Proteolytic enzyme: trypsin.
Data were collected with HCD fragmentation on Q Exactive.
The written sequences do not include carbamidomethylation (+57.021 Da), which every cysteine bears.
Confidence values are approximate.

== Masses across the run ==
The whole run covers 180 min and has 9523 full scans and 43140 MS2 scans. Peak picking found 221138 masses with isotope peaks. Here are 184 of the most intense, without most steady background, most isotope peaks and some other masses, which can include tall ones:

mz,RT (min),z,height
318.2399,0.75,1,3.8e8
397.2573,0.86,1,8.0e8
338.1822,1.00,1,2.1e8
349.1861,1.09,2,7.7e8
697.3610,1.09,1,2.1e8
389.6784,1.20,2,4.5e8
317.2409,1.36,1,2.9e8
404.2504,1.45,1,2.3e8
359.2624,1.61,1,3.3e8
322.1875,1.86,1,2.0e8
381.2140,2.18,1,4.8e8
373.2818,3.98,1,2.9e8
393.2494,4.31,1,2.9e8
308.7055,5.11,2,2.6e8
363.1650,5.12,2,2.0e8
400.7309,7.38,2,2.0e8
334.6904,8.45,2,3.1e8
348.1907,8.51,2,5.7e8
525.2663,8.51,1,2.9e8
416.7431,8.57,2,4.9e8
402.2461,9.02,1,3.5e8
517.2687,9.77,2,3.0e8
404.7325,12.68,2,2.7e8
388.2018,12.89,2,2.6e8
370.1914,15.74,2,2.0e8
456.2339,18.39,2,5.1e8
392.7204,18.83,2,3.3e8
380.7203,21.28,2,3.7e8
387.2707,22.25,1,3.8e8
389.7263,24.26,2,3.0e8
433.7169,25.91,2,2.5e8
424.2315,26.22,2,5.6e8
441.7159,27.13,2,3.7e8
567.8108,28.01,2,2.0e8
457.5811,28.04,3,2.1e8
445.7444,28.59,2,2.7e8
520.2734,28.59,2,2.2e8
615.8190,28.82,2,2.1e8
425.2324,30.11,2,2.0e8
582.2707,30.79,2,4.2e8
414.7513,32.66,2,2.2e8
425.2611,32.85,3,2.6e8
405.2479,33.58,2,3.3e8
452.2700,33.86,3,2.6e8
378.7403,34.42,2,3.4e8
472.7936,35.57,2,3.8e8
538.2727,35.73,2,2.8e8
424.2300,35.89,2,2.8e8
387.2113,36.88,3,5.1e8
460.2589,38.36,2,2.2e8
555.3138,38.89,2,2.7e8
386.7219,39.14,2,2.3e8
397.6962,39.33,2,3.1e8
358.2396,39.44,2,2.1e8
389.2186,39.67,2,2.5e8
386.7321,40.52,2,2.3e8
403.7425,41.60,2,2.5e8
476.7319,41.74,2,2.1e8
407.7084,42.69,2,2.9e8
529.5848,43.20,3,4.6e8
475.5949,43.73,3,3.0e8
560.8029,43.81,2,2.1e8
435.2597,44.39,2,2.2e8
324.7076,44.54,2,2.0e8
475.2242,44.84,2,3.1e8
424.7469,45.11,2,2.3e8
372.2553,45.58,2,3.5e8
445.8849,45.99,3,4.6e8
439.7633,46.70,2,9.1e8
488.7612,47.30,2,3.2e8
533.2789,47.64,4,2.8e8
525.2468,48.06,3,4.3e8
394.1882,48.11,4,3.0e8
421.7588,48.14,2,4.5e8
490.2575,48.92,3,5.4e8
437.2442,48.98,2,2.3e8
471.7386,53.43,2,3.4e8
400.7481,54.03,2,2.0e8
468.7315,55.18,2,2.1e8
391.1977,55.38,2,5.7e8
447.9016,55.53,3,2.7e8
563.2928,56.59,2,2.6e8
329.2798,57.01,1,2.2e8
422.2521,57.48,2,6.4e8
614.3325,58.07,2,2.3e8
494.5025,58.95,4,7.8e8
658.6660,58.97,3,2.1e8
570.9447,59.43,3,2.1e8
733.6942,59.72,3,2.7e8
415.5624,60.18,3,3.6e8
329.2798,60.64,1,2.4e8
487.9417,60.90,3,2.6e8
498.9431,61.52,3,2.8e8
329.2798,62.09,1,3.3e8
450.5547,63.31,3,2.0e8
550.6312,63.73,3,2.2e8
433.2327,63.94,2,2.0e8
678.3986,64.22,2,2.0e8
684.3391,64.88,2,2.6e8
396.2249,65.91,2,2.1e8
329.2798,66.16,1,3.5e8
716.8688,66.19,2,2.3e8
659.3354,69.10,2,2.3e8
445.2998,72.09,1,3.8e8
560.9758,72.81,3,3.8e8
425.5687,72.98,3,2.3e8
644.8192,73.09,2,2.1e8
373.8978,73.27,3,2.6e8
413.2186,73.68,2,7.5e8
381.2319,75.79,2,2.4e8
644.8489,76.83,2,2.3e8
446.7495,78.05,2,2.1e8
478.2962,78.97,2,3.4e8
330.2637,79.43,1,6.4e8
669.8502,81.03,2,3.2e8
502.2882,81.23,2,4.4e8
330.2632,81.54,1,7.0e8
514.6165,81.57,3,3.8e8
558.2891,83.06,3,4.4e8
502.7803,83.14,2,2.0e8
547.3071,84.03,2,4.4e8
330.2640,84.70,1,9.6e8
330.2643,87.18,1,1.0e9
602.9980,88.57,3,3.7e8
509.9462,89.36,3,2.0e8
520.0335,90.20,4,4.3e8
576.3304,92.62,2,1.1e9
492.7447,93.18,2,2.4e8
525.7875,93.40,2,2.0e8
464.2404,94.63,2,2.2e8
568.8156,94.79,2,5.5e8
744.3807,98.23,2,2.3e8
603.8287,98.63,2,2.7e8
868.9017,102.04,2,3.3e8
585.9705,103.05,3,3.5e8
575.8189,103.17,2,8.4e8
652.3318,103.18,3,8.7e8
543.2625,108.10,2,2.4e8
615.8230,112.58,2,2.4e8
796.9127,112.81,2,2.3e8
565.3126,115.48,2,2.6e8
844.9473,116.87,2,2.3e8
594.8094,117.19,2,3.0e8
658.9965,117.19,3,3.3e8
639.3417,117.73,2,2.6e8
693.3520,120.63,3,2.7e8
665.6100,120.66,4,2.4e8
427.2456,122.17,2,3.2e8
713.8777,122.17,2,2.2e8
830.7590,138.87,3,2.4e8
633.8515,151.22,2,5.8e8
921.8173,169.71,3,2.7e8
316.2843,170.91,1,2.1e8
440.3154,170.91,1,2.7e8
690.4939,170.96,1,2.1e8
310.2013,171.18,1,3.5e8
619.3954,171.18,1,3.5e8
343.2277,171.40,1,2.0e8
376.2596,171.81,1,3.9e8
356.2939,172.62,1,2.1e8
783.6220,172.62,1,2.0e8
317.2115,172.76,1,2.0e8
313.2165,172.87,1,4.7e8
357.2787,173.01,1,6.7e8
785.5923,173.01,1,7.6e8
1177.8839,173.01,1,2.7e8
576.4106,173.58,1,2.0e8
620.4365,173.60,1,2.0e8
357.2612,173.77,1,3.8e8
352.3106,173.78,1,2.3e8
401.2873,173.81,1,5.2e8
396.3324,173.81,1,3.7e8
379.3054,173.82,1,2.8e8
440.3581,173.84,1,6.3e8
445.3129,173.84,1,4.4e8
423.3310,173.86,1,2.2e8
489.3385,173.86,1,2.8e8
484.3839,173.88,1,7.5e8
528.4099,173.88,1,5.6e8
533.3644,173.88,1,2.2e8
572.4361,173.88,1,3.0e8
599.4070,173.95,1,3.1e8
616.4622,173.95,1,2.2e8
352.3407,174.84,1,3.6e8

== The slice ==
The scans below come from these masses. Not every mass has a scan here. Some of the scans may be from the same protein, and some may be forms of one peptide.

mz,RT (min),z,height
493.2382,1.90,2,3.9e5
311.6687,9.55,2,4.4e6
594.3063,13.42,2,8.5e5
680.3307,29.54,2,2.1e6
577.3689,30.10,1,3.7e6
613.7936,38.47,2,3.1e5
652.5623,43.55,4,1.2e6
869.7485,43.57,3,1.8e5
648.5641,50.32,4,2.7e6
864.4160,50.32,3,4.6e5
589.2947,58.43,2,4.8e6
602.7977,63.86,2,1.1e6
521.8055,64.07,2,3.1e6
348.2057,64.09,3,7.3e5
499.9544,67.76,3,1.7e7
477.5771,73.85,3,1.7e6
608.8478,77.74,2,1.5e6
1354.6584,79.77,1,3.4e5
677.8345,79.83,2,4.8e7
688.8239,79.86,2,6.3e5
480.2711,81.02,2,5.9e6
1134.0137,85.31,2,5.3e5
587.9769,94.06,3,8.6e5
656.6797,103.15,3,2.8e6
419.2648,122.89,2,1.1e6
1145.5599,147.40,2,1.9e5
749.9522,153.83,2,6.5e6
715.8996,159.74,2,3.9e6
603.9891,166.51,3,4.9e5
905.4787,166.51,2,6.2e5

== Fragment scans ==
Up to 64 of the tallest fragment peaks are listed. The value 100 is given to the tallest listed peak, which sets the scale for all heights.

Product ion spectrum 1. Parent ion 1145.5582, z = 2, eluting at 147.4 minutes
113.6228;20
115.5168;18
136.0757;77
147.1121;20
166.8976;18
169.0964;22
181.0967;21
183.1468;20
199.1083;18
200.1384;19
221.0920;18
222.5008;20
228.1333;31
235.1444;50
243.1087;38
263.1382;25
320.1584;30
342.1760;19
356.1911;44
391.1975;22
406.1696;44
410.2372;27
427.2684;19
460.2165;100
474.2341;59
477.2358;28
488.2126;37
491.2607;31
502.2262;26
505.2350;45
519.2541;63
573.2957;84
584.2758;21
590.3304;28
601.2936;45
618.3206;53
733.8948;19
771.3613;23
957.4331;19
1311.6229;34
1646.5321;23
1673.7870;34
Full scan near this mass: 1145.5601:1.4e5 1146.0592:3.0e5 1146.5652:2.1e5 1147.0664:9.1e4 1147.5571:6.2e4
Peaks accounted for:
136.0757 Imm-Y
147.1121 y1
235.1444 a2
243.1087 int GAN
263.1382 b2
320.1584 b3
356.1911 int GANI
391.1975 b4
406.1696 int YGAN
488.2126 b5-NH3
505.2350 b5
601.2936 b6-NH3
618.3206 b6
771.3613 y7
957.4331 y8
1311.6229 y12
Best match: VYGANIPTYPSGLWTFTMGSK
Posterior probability: 0.90
Competing matches: nothing close

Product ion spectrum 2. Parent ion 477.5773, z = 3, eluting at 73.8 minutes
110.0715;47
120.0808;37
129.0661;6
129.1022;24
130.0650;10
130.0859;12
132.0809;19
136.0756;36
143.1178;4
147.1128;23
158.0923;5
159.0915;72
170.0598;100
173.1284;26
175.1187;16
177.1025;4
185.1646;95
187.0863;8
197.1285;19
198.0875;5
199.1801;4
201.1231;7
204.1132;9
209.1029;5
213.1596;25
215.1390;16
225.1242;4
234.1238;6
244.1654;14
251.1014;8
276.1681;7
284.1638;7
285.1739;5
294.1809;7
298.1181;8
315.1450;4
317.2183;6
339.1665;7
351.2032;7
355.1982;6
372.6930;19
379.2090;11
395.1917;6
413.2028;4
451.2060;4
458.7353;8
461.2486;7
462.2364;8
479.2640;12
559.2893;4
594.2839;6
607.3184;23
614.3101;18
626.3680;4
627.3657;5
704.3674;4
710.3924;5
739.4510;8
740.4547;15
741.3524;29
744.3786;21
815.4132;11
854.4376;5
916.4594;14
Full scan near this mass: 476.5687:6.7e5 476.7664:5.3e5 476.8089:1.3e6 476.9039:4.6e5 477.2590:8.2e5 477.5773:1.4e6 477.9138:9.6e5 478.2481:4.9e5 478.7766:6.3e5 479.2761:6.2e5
Peaks accounted for:
110.0715 Imm-H
120.0808 Imm-F
158.0923 y1-NH3
159.0915 Imm-W
175.1187 y1
298.1181 b2-NH3
315.1450 b2
372.6930 y6²⁺
379.2090 y3
458.7353 y8²⁺
461.2486 y4-NH3
607.3184 y5
614.3101 y11-NH3²⁺
744.3786 y6
815.4132 y7
916.4594 y8
Best match: WQSITAHEVGFR
Posterior probability: 0.99
Competing matches: nothing close

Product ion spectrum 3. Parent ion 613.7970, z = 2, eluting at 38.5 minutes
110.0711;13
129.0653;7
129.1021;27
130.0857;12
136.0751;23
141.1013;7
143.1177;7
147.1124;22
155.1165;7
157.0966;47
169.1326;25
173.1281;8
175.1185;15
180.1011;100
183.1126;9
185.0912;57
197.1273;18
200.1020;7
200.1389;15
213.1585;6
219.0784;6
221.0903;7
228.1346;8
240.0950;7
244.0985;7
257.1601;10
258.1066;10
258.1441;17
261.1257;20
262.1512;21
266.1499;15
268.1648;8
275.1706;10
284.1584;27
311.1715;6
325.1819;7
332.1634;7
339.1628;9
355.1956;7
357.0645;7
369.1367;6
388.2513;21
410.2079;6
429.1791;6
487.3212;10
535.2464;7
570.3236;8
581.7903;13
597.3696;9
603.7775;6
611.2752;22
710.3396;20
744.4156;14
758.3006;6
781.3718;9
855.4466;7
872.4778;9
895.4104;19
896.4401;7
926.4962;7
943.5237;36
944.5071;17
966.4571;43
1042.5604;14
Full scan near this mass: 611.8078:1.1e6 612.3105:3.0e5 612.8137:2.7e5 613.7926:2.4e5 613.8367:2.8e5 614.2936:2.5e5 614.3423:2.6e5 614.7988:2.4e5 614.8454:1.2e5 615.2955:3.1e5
Peaks accounted for:
136.0751 Imm-Y
175.1185 y1
197.1273 b2-CH4SO
261.1257 b2
262.1512 y2
268.1648 b3-CH4SO
332.1634 b3
429.1791 b4-NH3
581.7903 parent-CH4SO²⁺
611.2752 y5
710.3396 y6
781.3718 y7
895.4104 y8
966.4571 y9
Best match: IM(ox)ANAVYGESR
Posterior probability: 0.99
Competing matches: nothing close

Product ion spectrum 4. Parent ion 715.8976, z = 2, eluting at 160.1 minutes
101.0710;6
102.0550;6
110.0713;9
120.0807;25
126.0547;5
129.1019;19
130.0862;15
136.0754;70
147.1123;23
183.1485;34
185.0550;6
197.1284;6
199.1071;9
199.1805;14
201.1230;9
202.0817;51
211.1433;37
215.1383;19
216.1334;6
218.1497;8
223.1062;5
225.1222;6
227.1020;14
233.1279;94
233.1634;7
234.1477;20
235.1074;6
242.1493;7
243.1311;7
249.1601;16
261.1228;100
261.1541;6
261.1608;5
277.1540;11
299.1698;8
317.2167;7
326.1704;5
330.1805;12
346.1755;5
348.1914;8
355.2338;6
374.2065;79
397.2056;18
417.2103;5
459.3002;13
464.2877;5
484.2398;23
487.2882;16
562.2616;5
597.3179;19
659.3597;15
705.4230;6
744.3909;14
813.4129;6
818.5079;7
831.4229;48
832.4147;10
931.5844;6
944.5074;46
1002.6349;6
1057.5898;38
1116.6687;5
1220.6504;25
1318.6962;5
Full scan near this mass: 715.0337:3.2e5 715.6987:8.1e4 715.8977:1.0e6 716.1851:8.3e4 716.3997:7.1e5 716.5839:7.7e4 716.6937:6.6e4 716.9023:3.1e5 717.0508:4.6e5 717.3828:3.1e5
Peaks accounted for:
120.0807 Imm-F
129.1019 y1-H2O
130.0862 y1-NH3
136.0754 Imm-Y
147.1123 y1
183.1485 a2
201.1230 int LS
211.1433 b2
216.1334 y2-H2O
233.1279 int PY-CO
233.1634 int FL-CO
234.1477 y2
235.1074 int SF
249.1601 int YL-CO
261.1228 int PY
261.1608 int FL
277.1540 int YL
330.1805 int LSF-H2O
348.1914 int LSF
374.2065 b3
397.2056 y3
484.2398 y4
487.2882 b4
597.3179 y5
659.3597 y11²⁺
744.3909 y6
813.4129 y7-H2O
831.4229 y7
944.5074 y8
1057.5898 y9
1220.6504 y10
Best match: IPYLLSFLSYSK
Posterior probability: 0.99
Competing matches: nothing close

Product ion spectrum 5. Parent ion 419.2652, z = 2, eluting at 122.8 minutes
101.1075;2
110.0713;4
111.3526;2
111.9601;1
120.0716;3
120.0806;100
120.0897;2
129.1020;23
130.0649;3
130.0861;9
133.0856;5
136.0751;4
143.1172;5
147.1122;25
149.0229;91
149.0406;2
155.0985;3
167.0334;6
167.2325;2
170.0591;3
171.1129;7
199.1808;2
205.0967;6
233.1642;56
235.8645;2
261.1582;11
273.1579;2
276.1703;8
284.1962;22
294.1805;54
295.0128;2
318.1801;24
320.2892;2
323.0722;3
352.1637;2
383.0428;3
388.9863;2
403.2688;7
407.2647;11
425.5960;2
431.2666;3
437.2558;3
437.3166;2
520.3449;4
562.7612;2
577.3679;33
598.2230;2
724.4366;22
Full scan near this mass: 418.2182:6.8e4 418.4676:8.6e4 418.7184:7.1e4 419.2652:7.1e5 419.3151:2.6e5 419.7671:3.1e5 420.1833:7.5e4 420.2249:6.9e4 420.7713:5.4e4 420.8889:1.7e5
Peaks accounted for:
101.1075 Imm-K
120.0806 Imm-F
129.1020 y1-H2O
130.0861 y1-NH3
143.1172 int GL-CO
147.1122 y1
171.1129 int GL
205.0967 int FG
233.1642 a2
261.1582 b2
276.1703 y2-H2O
284.1962 int GLI
294.1805 y2
318.1801 b3
403.2688 a4
407.2647 y3
431.2666 b4
520.3449 y4
577.3679 y5
724.4366 y6
Best match: LFGLIFK
Posterior probability: 0.99
Competing matches: nothing close

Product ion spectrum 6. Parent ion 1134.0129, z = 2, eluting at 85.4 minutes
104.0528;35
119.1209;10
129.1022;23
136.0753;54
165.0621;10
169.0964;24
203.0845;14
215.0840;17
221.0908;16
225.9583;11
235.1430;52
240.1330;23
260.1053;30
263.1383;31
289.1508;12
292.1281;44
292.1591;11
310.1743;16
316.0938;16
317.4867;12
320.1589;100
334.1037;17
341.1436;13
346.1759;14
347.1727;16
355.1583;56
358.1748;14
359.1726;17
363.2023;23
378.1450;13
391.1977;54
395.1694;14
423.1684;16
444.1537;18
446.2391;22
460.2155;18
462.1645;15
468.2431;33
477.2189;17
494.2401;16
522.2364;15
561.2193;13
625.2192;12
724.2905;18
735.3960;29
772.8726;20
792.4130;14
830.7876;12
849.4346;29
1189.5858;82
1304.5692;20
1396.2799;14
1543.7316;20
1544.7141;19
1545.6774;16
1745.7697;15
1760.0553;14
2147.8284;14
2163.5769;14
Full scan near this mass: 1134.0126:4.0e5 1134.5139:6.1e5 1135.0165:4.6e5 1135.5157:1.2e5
Peaks accounted for:
104.0528 Imm-M
129.1022 y1-H2O
136.0753 Imm-Y
235.1430 a2
263.1383 b2
310.1743 y2
320.1589 b3
363.2023 y3-H2O
468.2431 y4
Best match: VYGPMDDPLDGPN(deam)GEAGLSAYK
Posterior probability: 0.40
Competing matches: VYGPMDDPLDGPNGEAGLSAYK as its M+1 isotope 0.10; other 0.50
Either deamidation, or the instrument picked a heavier isotope.

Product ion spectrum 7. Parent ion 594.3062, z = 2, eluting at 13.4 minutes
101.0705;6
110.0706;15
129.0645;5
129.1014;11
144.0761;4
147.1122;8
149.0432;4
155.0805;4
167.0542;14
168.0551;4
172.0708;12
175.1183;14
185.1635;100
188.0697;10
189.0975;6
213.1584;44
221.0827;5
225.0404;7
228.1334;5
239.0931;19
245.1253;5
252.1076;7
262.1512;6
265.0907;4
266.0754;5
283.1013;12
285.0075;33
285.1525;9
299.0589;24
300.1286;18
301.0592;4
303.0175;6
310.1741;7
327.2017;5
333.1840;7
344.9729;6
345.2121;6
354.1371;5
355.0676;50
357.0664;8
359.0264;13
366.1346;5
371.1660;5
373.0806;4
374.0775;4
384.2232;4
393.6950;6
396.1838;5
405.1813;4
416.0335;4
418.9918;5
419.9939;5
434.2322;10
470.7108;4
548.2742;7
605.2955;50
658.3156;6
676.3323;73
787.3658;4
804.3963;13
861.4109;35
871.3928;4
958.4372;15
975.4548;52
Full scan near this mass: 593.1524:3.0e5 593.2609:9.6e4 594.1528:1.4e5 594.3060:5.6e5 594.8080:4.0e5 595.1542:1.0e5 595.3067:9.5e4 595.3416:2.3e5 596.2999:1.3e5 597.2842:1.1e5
Peaks accounted for:
101.0705 Imm-Q
129.0645 int AG
144.0761 int NG-CO
172.0708 int NG
175.1183 y1
185.1635 a2
213.1584 b2
228.1334 int LN
245.1253 y2-NH3
262.1512 y2
285.1525 int LNG
300.1286 int NGQ
310.1741 b3-NH3
327.2017 b3
333.1840 y3
371.1660 int NGQA
384.2232 b4
393.6950 y8-H2O²⁺
434.2322 y4
548.2742 y5
605.2955 y6
658.3156 y7-H2O
676.3323 y7
787.3658 y8-NH3
804.3963 y8
861.4109 y9
958.4372 y10-NH3
975.4548 y10
Best match: VLNGQAGNTASR
Posterior probability: 0.99
Competing matches: nothing close

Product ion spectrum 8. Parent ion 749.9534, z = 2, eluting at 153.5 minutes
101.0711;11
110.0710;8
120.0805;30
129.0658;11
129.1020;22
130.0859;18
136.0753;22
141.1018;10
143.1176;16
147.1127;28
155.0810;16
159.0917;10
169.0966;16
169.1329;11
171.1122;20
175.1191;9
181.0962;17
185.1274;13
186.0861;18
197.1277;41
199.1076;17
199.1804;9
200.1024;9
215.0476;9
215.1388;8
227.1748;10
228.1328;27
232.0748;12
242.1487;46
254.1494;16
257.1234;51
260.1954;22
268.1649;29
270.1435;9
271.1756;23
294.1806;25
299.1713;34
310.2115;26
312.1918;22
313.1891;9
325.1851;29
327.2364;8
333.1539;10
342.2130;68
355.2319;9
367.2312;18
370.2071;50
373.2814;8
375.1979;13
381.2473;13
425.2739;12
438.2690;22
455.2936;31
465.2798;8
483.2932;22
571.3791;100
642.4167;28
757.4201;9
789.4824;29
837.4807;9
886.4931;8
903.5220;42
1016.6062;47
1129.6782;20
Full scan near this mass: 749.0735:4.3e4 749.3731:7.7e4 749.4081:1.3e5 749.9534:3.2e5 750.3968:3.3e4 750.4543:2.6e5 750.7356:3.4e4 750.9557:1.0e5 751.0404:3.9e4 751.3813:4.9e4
Peaks accounted for:
101.0711 a2
120.0805 Imm-F
129.0658 b2
129.1020 y1-H2O
130.0859 y1-NH3
141.1018 int AP-CO
143.1176 int GI-CO
147.1127 y1
169.0966 int AP
171.1122 int GI
181.0962 int PT-H2O
185.1274 int AI
197.1277 int TI-H2O
199.1076 int PT
199.1804 int IL-CO
215.1388 int TI
227.1748 int IL
228.1328 int LN
242.1487 b3
260.1954 y2
270.1435 int APT
271.1756 a4
294.1806 int PTI-H2O
299.1713 b4
312.1918 int PTI
333.1539 int NFA
342.2130 a5
355.2319 int IGAI
370.2071 b5
373.2814 y3
425.2739 int PTIL
455.2936 a6
465.2798 b6-H2O
483.2932 b6
571.3791 y5
642.4167 y6
789.4824 y7
886.4931 y8-NH3
903.5220 y8
1016.6062 y9
1129.6782 y10
Best match: AGIGAILNFAPTILK
Posterior probability: 0.99
Competing matches: nothing close

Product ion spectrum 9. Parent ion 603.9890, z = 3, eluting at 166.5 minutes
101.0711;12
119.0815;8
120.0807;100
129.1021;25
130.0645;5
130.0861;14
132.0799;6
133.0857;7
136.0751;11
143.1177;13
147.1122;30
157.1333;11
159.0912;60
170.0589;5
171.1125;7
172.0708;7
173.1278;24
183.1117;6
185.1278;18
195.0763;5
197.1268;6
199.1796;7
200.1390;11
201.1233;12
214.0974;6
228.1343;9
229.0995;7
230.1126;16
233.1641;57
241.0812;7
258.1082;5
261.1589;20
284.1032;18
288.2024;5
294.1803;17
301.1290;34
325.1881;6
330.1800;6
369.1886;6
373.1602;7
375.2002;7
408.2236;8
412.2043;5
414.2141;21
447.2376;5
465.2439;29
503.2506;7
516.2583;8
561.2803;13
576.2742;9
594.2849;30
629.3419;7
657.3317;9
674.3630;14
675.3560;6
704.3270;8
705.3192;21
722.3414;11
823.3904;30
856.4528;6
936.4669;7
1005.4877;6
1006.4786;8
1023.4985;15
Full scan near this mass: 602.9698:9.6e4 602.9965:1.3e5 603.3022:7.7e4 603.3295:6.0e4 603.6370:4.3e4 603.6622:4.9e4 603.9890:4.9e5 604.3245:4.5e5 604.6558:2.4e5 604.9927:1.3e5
Peaks accounted for:
101.0711 Imm-Q
120.0807 Imm-F
129.1021 y1-H2O
130.0861 y1-NH3
147.1122 y1
159.0912 Imm-W
172.0708 int GN
173.1278 int LS-CO
183.1117 int LS-H2O
200.1390 int NL-CO
201.1233 int LS
228.1343 int NL
230.1126 int TQ
233.1641 a2
258.1082 int QE
261.1589 b2
294.1803 y2
301.1290 int WN
408.2236 y3
414.2141 int LWN
447.2376 b3
465.2439 y4
503.2506 y9-H2O²⁺
561.2803 b4
576.2742 y5-H2O
594.2849 y5
657.3317 b5-NH3
674.3630 b5
704.3270 y6-H2O
705.3192 y6-NH3
722.3414 y6
823.3904 y7
936.4669 y8
1005.4877 y9-H2O
1006.4786 y9-NH3
1023.4985 y9
Best match: FLWNLLSLTQEGNFK
Posterior probability: 0.99
Competing matches: nothing close

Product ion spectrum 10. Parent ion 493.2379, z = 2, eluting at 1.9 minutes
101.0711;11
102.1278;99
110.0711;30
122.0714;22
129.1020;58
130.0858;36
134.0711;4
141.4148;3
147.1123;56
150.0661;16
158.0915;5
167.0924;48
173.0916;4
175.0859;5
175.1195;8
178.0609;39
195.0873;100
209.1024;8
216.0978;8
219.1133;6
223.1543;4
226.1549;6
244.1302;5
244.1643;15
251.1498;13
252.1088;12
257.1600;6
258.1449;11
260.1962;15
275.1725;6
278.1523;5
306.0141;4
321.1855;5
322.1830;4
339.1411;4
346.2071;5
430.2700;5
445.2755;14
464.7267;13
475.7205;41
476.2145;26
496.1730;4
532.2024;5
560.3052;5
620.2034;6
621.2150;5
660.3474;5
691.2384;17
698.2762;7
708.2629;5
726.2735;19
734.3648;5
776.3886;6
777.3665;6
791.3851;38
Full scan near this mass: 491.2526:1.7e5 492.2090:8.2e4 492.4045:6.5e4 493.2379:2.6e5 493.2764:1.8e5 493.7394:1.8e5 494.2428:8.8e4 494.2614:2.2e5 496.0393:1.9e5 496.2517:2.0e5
Peaks accounted for:
110.0711 Imm-H
129.1020 y1-H2O
130.0858 y1-NH3
147.1123 y1
167.0924 a2
195.0873 b2
252.1088 b3
260.1962 y2
339.1411 b4
445.2755 y5
464.7267 y10²⁺
560.3052 y6
708.2629 b9-H2O
726.2735 b9
734.3648 y8
791.3851 y9
Best match: GHGSSDGGAIK
Posterior probability: 0.99
Competing matches: nothing close

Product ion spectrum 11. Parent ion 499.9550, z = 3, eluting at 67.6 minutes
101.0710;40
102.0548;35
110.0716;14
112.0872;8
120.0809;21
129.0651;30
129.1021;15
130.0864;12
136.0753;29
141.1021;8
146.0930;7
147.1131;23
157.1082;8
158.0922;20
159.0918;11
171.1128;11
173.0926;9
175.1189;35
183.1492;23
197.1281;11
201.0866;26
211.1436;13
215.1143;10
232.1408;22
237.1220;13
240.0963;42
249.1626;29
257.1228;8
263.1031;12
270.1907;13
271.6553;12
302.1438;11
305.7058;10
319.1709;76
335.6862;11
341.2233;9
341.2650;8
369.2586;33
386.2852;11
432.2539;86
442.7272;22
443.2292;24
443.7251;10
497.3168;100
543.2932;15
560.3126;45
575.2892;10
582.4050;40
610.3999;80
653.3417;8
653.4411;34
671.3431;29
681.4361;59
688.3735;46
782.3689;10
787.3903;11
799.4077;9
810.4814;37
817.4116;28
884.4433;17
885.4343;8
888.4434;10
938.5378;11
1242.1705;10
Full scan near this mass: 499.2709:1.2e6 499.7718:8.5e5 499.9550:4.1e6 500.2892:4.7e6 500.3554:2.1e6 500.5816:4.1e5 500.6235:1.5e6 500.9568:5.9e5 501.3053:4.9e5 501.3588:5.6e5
Peaks accounted for:
101.0710 Imm-Q
102.0548 Imm-E
112.0872 Imm-R-NH3
157.1082 y1-H2O
158.0922 y1-NH3
173.0926 int AE-CO
175.1189 y1
201.0866 int AE
215.1143 y2-NH3
232.1408 y2
249.1626 b4²⁺
257.1228 int QQ
270.1907 b2
271.6553 y5-H2O²⁺
302.1438 y3-NH3
305.7058 b5²⁺
319.1709 y3
335.6862 y6-H2O²⁺
341.2233 b6²⁺
341.2650 a3
369.2586 b3
432.2539 y4
497.3168 b4
543.2932 y5-NH3
560.3126 y5
582.4050 a5
610.3999 b5
653.4411 a6
671.3431 y6-NH3
681.4361 b6
688.3735 y6
799.4077 y7-H2O
810.4814 b7
817.4116 y7
888.4434 y8
938.5378 b8
Best match: RLVQLAEQQLSGR
Posterior probability: 0.99
Competing matches: nothing close

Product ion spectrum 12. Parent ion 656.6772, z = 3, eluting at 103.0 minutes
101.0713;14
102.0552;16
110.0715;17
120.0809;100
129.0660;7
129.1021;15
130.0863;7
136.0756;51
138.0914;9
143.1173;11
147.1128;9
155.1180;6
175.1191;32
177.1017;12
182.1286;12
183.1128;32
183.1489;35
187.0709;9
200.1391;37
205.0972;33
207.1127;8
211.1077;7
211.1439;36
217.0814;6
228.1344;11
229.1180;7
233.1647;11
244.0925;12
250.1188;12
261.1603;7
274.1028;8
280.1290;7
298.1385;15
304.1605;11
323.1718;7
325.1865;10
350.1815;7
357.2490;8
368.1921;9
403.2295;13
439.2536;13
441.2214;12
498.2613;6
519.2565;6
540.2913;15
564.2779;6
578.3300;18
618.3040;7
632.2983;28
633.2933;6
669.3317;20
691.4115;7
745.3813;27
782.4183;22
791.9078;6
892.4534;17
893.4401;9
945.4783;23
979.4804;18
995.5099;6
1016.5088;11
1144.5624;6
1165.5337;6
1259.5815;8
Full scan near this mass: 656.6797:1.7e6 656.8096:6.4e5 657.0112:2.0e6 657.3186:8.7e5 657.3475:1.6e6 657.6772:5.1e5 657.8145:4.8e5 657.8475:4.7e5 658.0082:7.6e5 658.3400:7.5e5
Peaks accounted for:
101.0713 a1
102.0552 Imm-E
110.0715 Imm-H
136.0756 Imm-Y
175.1191 y1
200.1391 a2
211.1077 b2-NH3
228.1344 b2
298.1385 b3-NH3
304.1605 y2
368.1921 b4-H2O
439.2536 int PLID
441.2214 y3
540.2913 y4
564.2779 y9-NH3²⁺
578.3300 b6-H2O
669.3317 y5
691.4115 b7-H2O
782.4183 y6
791.9078 y13²⁺
945.4783 y7
1016.5088 y8
1144.5624 y9
1259.5815 y10
Best match: QVSAPLIDQAYIEVHER
Posterior probability: 0.99
Competing matches: nothing close

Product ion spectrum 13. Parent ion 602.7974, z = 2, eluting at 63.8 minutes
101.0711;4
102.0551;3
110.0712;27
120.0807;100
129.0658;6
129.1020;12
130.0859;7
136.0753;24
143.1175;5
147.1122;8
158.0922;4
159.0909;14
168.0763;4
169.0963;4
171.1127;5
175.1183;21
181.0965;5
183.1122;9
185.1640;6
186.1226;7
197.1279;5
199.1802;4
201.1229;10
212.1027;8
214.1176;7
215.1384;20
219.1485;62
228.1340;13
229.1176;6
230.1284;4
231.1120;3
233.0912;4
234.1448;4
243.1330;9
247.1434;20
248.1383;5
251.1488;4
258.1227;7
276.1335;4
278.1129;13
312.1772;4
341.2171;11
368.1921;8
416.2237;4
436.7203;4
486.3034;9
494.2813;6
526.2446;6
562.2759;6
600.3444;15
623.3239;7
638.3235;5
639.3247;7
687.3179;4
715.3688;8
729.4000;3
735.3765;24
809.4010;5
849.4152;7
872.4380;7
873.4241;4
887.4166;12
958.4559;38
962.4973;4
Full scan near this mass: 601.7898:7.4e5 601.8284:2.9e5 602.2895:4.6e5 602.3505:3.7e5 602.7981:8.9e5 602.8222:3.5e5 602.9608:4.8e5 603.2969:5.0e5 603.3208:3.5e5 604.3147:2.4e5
Peaks accounted for:
101.0711 int AG-CO
120.0807 Imm-F
129.0658 int AG
143.1175 int VA-CO
158.0922 y1-NH3
171.1127 int VA
175.1183 y1
197.1279 int LT-H2O
212.1027 int NP
215.1384 int LT
219.1485 a2
228.1340 int VAG
247.1434 b2
486.3034 y4
600.3444 y5
715.3688 y6
887.4166 y8
958.4559 y9
Best match: FVAGDDNPLTR
Posterior probability: 0.99
Competing matches: nothing close

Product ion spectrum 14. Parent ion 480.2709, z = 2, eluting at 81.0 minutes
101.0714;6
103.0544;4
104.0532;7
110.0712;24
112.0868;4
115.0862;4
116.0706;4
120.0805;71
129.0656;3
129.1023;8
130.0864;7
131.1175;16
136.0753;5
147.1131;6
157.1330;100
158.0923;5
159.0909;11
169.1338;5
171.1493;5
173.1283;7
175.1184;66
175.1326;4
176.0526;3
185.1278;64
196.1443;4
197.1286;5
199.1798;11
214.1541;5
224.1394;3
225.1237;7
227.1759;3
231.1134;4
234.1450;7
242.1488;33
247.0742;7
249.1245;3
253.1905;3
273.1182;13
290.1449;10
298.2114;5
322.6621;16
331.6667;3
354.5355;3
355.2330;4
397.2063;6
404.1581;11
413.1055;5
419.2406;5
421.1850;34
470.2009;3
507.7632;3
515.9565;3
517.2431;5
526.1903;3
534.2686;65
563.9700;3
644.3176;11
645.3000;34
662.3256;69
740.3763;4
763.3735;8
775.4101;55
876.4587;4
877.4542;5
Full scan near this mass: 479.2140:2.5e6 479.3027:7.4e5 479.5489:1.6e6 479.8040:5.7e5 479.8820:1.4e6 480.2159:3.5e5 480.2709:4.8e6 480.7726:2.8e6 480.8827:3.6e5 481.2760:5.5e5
Peaks accounted for:
101.0714 Imm-Q
104.0532 Imm-M
112.0868 Imm-R-NH3
157.1330 a2
158.0923 y1-NH3
175.1184 y1
185.1278 b2
199.1798 int LI-CO
214.1541 int IQ-CO
227.1759 int LI
242.1488 int IQ
247.0742 int MD
273.1182 y2-NH3
290.1449 y2
298.2114 b3
322.6621 y5-H2O²⁺
331.6667 y5²⁺
355.2330 int LIQ
404.1581 y3-NH3
421.1850 y3
517.2431 y4-NH3
534.2686 y4
644.3176 y5-H2O
645.3000 y5-NH3
662.3256 y5
775.4101 y6
Best match: ALIQIMDR
Posterior probability: 0.98
Competing matches: nothing close

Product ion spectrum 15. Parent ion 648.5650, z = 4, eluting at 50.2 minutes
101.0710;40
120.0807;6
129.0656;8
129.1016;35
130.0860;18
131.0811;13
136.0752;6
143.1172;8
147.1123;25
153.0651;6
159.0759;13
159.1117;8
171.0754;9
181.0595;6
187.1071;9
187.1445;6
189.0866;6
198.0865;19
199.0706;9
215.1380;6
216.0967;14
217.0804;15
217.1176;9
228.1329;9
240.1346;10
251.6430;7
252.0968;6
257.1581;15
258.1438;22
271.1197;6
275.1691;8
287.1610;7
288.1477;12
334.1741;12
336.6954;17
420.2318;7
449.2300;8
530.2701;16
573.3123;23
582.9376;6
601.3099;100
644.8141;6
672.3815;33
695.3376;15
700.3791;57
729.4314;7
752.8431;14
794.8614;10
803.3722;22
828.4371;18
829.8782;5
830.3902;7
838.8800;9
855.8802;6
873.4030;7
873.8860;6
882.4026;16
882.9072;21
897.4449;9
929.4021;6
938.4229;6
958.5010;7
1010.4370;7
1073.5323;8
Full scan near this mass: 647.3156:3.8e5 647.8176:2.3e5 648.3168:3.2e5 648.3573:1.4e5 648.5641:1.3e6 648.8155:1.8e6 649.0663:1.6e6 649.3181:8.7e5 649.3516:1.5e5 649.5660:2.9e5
Peaks accounted for:
101.0710 Imm-Q
129.1016 y1-H2O
130.0860 y1-NH3
131.0811 int SA-CO
147.1123 y1
159.0759 int SA
189.0866 int TD-CO
198.0865 int QS-H2O
199.0706 int TD-H2O
216.0967 int QS
217.0804 int TD
228.1329 int VQ
257.1581 y2-H2O
258.1438 y2-NH3
271.1197 b2-NH3
275.1691 y2
288.1477 b2
449.2300 b8-H2O²⁺
530.2701 b4
573.3123 a5
601.3099 b5
644.8141 y11²⁺
672.3815 a6
695.3376 y12²⁺
700.3791 b6
729.4314 y6
752.8431 y13²⁺
794.8614 y14-NH3²⁺
803.3722 y14²⁺
828.4371 b7
829.8782 y15-H2O²⁺
830.3902 y15-NH3²⁺
838.8800 y15²⁺
873.4030 y16-H2O²⁺
873.8860 y16-NH3²⁺
882.4026 y16²⁺
882.9072 y16²⁺+i
897.4449 b8-H2O
958.5010 y8
1073.5323 y9
Best match: MRELAVQSATDTNTDNDRANLQK
Posterior probability: 0.99
Competing matches: nothing close

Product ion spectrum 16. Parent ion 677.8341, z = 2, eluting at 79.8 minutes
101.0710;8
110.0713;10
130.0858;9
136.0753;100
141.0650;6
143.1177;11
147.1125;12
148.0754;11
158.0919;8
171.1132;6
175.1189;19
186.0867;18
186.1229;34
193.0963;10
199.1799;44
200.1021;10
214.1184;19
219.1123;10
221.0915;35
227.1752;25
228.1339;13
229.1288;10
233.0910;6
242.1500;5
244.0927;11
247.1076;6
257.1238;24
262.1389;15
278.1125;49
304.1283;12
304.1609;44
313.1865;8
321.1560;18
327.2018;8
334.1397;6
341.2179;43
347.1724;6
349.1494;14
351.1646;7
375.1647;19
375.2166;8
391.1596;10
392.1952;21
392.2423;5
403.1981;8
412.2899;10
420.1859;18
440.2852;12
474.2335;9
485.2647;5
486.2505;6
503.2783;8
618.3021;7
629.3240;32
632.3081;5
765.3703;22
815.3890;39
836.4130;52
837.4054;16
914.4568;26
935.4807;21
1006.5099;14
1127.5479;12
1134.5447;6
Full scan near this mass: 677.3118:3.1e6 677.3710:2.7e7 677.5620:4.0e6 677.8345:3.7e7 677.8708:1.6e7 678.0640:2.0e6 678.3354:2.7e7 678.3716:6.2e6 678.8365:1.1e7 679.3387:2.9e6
Peaks accounted for:
101.0710 Imm-Q
130.0858 y1-NH3
136.0753 Imm-Y
147.1125 y1
186.0867 int GGA
193.0963 a2
200.1021 int GAA
221.0915 b2
242.1500 int AAV
257.1238 int GGAA
262.1389 y2
278.1125 b3
313.1865 int AAVA
321.1560 a4
334.1397 int AFD
349.1494 b4
391.1596 int FDQ
420.1859 b5
485.2647 y4-H2O
486.2505 y4-NH3
503.2783 y4
618.3021 y5
765.3703 y6
836.4130 y7
935.4807 y8
1006.5099 y9
Best match: YGGAAVAFDQIDK
Posterior probability: 0.99
Competing matches: nothing close

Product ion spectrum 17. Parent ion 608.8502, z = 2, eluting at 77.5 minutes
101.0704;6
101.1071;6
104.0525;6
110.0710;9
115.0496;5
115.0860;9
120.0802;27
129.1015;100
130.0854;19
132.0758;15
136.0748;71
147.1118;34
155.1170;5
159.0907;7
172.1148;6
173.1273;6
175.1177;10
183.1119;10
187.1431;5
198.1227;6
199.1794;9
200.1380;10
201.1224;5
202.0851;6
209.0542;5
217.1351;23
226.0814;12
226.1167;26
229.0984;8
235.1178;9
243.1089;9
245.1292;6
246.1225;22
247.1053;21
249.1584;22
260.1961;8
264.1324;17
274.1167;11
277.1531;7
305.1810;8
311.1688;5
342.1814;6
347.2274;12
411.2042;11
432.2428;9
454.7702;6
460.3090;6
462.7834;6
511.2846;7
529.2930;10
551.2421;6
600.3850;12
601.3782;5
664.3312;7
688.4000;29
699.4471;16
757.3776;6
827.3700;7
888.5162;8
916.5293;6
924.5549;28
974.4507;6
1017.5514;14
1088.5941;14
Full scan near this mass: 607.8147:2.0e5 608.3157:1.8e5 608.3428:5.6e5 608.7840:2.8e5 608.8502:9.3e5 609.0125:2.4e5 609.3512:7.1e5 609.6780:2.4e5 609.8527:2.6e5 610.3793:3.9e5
Peaks accounted for:
101.0704 a1
136.0748 Imm-Y
175.1177 y1
264.1324 a2
274.1167 b2-H2O
462.7834 y8²⁺
600.3850 y5
699.4471 y6
924.5549 y8
Best match: QYPQVLVNVR as its M+1 isotope
Posterior probability: 0.65
Competing matches: other 0.35

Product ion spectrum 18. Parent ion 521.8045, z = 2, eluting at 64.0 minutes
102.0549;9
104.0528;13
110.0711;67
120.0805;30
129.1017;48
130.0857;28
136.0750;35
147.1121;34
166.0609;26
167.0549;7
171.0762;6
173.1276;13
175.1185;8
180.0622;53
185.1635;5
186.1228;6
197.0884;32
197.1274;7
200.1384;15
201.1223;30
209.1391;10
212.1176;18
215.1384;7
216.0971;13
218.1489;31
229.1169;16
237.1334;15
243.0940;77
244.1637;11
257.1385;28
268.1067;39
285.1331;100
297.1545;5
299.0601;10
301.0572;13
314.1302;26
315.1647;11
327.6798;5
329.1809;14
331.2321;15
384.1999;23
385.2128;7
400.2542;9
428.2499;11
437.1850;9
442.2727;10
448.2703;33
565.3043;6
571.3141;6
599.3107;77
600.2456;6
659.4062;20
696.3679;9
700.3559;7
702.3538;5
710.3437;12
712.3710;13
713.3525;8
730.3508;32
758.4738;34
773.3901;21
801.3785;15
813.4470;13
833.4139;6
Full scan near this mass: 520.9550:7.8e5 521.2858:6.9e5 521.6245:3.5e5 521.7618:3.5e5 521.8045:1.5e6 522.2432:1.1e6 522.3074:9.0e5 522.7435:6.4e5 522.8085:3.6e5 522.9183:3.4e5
Peaks accounted for:
110.0711 Imm-H
120.0805 Imm-F
129.1017 y1-H2O
130.0857 y1-NH3
147.1121 y1
200.1384 y2-H2O
201.1223 y2-NH3
218.1489 y2
257.1385 a2
285.1331 b2
297.1545 int VTN-H2O
315.1647 int VTN
329.1809 int TNI
331.2321 y3
384.1999 b3
428.2499 int VTNI
448.2703 y8²⁺
659.4062 y6
712.3710 b6
758.4738 y7
Best match: FHVTNILAK
Posterior probability: 0.99
Competing matches: nothing close

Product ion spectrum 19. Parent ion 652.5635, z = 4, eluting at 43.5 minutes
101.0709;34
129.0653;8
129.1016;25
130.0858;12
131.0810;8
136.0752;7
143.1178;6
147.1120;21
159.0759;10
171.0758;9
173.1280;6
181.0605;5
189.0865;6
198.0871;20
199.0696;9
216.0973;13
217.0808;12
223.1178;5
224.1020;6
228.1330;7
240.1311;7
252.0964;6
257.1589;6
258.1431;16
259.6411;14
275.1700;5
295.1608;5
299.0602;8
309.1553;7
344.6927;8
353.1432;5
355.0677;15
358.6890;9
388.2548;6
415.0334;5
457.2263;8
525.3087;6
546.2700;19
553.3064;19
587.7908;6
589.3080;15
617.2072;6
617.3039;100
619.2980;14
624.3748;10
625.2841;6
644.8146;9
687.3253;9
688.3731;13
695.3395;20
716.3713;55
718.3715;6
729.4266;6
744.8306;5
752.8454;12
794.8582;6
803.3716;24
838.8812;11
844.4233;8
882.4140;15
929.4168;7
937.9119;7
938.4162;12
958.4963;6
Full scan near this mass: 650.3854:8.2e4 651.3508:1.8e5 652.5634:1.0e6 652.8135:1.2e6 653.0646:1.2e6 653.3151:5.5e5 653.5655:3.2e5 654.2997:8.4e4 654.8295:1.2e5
Relative to scan 15, this peptide measures about 15.99 Da heavier. Recurring here: that scan's y2, y6, y8, y11²⁺, y12²⁺, y13²⁺, y14²⁺ and y15²⁺. Moved by the same mass: scan 15's b4 to 546.2700, b5 to 617.3039, b6 to 716.3713, b7 to 844.4233.
Peaks accounted for:
101.0709 Imm-Q
129.1016 y1-H2O
130.0858 y1-NH3
131.0810 int SA-CO
147.1120 y1
159.0759 int SA
189.0865 int TD-CO
198.0871 int QS-H2O
199.0696 int TD-H2O
216.0973 int QS
217.0808 int TD
228.1330 int VQ
257.1589 y2-H2O
258.1431 y2-NH3
275.1700 y2
309.1553 b5²⁺
358.6890 b6²⁺
388.2548 y3
457.2263 b8-H2O²⁺
546.2700 b4
553.3064 b5-CH4SO
587.7908 y10²⁺
589.3080 a5
617.3039 b5
644.8146 y11²⁺
688.3731 a6
695.3395 y12²⁺
716.3713 b6
729.4266 y6
752.8454 y13²⁺
794.8582 y14-NH3²⁺
803.3716 y14²⁺
838.8812 y15²⁺
844.4233 b7
882.4140 b16²⁺
937.9119 y17-NH3²⁺
938.4162 y17-NH3²⁺+i
958.4963 y8
Best match: M(ox)RELAVQSATDTNTDNDRANLQK
Posterior probability: 0.99
Competing matches: nothing close

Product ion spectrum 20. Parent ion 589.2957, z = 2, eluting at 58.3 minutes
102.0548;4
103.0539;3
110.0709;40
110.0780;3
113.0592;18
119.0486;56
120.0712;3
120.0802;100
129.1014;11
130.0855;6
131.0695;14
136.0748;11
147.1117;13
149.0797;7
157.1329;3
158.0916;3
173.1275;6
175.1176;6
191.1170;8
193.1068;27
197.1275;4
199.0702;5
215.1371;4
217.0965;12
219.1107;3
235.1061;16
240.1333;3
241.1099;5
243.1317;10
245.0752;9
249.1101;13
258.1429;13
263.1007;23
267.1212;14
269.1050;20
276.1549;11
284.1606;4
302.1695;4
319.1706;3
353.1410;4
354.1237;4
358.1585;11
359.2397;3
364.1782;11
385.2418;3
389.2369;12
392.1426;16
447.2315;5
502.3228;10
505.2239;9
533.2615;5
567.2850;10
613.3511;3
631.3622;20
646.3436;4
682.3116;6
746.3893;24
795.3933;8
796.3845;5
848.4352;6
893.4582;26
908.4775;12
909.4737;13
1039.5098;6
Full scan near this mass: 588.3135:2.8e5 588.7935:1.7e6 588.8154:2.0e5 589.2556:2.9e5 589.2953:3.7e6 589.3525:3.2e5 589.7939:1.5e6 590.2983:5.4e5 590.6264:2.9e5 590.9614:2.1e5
Peaks accounted for:
110.0709 Imm-H
136.0748 Imm-Y
158.0916 y1-NH3
175.1176 y1
241.1099 a2
269.1050 b2
364.1782 b3-H2O
567.2850 y5
682.3116 y6
795.3933 y7
908.4775 y8
909.4737 y8+i
1039.5098 y9
Best match: HMLIDATYGR as its M+1 isotope
Posterior probability: 0.95
Competing matches: nothing close

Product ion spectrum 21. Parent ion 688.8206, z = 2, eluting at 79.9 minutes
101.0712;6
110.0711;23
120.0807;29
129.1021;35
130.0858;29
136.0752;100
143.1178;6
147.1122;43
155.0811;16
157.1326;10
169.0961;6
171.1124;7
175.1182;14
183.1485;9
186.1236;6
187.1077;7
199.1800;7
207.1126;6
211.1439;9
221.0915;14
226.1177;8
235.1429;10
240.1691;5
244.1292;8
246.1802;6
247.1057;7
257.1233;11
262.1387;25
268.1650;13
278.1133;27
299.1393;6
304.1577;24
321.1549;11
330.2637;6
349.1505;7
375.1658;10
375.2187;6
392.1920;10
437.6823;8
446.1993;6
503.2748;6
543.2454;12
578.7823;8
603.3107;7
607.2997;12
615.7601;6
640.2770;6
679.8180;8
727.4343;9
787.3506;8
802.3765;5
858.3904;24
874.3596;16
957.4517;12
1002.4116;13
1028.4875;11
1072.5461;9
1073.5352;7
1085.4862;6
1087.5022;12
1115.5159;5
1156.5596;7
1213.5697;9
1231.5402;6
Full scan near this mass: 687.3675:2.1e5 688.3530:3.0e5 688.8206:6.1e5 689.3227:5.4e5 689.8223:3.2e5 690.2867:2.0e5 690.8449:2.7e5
Compared with scan 16, this peptide measures about 21.97 Da heavier. Shared peaks include that scan's b2, b3, b4, y1, y2 and y4. Moved by the same mass: scan 16's y5 to 640.2770, y6 to 787.3506, y7 to 858.3904, y8 to 957.4517, y9 to 1028.4875.
Peaks accounted for:
101.0712 Imm-Q
120.0807 Imm-F
129.1021 y1-H2O
130.0858 y1-NH3
136.0752 Imm-Y
143.1178 int AV-CO
147.1122 y1
171.1124 int AV
221.0915 b2
244.1292 y2-H2O
257.1233 int GGAA
262.1387 y2
278.1133 b3
321.1549 a4
349.1505 b4
375.2187 y3
503.2748 y4
578.7823 y11²⁺
607.2997 y12²⁺
640.2770 y5
679.8180 parent-H2O²⁺
787.3506 y6
858.3904 y7
874.3596 b9
957.4517 y8
1002.4116 b10
1028.4875 y9
1115.5159 b11
1156.5596 y11
1213.5697 y12
Best match: YGGAAVAFDQIDK and a sodium ion in place of a proton (+21.982 Da), position not fixed by the fragments
Posterior probability: 0.90
Competing matches: nothing close

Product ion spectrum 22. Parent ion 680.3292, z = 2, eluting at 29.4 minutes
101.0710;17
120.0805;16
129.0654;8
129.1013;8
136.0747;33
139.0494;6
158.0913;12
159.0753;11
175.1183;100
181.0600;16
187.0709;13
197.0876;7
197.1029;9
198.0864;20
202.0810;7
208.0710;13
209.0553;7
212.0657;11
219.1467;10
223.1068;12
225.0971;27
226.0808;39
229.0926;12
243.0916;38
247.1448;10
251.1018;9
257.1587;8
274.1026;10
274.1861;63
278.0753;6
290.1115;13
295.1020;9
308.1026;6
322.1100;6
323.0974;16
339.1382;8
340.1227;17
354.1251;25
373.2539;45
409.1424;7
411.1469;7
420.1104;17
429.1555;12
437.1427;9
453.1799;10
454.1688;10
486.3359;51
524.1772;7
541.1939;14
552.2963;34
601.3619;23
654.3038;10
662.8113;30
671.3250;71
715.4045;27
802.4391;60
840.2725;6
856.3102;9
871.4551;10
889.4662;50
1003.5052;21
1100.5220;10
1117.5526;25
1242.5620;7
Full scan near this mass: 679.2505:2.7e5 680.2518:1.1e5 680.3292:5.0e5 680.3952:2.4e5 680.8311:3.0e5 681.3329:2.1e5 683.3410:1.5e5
Peaks accounted for:
101.0710 a1
158.0913 y1-NH3
175.1183 y1
202.0810 int NS
225.0971 b2-H2O
226.0808 b2-NH3
229.0926 int NN
257.1587 y2-NH3
274.1861 y2
339.1382 b3-H2O
340.1227 b3-NH3
373.2539 y3
453.1799 b4-H2O
454.1688 b4-NH3
486.3359 y4
541.1939 b5-NH3
601.3619 y5
671.3250 parent-H2O²⁺
715.4045 y6
802.4391 y7
856.3102 b8-H2O
871.4551 y8-H2O
889.4662 y8
1003.5052 y9
1100.5220 y10-NH3
1117.5526 y10
Best match: QNNNSSNDLVVR
Posterior probability: 0.99
Competing matches: nothing close

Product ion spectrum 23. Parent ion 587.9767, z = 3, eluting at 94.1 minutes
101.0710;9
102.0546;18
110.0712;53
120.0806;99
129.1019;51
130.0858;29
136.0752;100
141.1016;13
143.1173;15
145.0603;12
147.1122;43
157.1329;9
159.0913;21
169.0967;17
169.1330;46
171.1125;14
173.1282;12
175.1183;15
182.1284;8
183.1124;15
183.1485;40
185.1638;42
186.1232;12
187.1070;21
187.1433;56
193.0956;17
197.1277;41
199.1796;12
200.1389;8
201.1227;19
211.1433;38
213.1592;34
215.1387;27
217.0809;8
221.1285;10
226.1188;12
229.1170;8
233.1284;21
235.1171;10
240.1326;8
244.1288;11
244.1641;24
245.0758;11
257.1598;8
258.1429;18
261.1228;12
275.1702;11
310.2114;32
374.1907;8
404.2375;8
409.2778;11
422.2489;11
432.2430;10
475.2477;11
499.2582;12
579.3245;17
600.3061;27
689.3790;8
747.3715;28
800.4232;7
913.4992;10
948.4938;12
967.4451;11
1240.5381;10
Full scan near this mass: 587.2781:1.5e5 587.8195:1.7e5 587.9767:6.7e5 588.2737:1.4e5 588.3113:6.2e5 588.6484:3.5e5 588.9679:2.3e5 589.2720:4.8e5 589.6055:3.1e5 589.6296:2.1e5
Peaks accounted for:
101.0710 Imm-Q
110.0712 Imm-H
120.0806 Imm-F
129.1019 y1-H2O
130.0858 y1-NH3
136.0752 Imm-Y
143.1173 int VA-CO
147.1122 y1
169.1330 int PV-CO
171.1125 int VA
183.1485 a2
185.1638 int VL-CO
197.1277 int PV
211.1433 b2
213.1592 int VL
257.1598 y2-H2O
258.1429 y2-NH3
275.1702 y2
310.2114 b3
374.1907 y6²⁺
409.2778 int PVLV
499.2582 y4
600.3061 y5
747.3715 y6
967.4451 y8
1240.5381 y11
Best match: LPVLVASDGYFTSHQK
Posterior probability: 0.99
Competing matches: nothing close

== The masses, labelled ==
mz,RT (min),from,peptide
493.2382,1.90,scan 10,GHGSSDGGAIK
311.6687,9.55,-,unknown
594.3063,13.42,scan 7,VLNGQAGNTASR
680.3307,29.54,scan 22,QNNNSSNDLVVR
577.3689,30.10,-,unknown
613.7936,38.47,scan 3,IM(ox)ANAVYGESR
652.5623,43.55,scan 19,M(ox)RELAVQSATDTNTDNDRANLQK
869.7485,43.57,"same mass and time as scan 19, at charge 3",M(ox)RELAVQSATDTNTDNDRANLQK
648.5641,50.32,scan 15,MRELAVQSATDTNTDNDRANLQK
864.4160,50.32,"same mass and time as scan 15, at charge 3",MRELAVQSATDTNTDNDRANLQK
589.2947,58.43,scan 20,HMLIDATYGR as its M+1 isotope
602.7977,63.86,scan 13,FVAGDDNPLTR
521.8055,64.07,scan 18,FHVTNILAK
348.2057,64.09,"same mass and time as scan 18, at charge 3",FHVTNILAK
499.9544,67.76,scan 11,RLVQLAEQQLSGR
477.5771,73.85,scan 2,WQSITAHEVGFR
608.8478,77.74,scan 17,QYPQVLVNVR as its M+1 isotope (uncertain)
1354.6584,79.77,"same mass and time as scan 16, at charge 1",YGGAAVAFDQIDK
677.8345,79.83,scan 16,YGGAAVAFDQIDK
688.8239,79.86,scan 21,"YGGAAVAFDQIDK, carrying a sodium ion in place of a proton (+21.982 Da) at an undetermined site"
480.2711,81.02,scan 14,ALIQIMDR
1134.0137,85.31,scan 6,VYGPMDDPLDGPN(deam)GEAGLSAYK (only a guess)
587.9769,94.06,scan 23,LPVLVASDGYFTSHQK
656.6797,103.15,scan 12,QVSAPLIDQAYIEVHER
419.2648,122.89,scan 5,LFGLIFK
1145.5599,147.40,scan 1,VYGANIPTYPSGLWTFTMGSK
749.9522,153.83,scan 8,AGIGAILNFAPTILK
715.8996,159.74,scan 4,IPYLLSFLSYSK
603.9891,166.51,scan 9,FLWNLLSLTQEGNFK
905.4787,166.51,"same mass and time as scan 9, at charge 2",FLWNLLSLTQEGNFK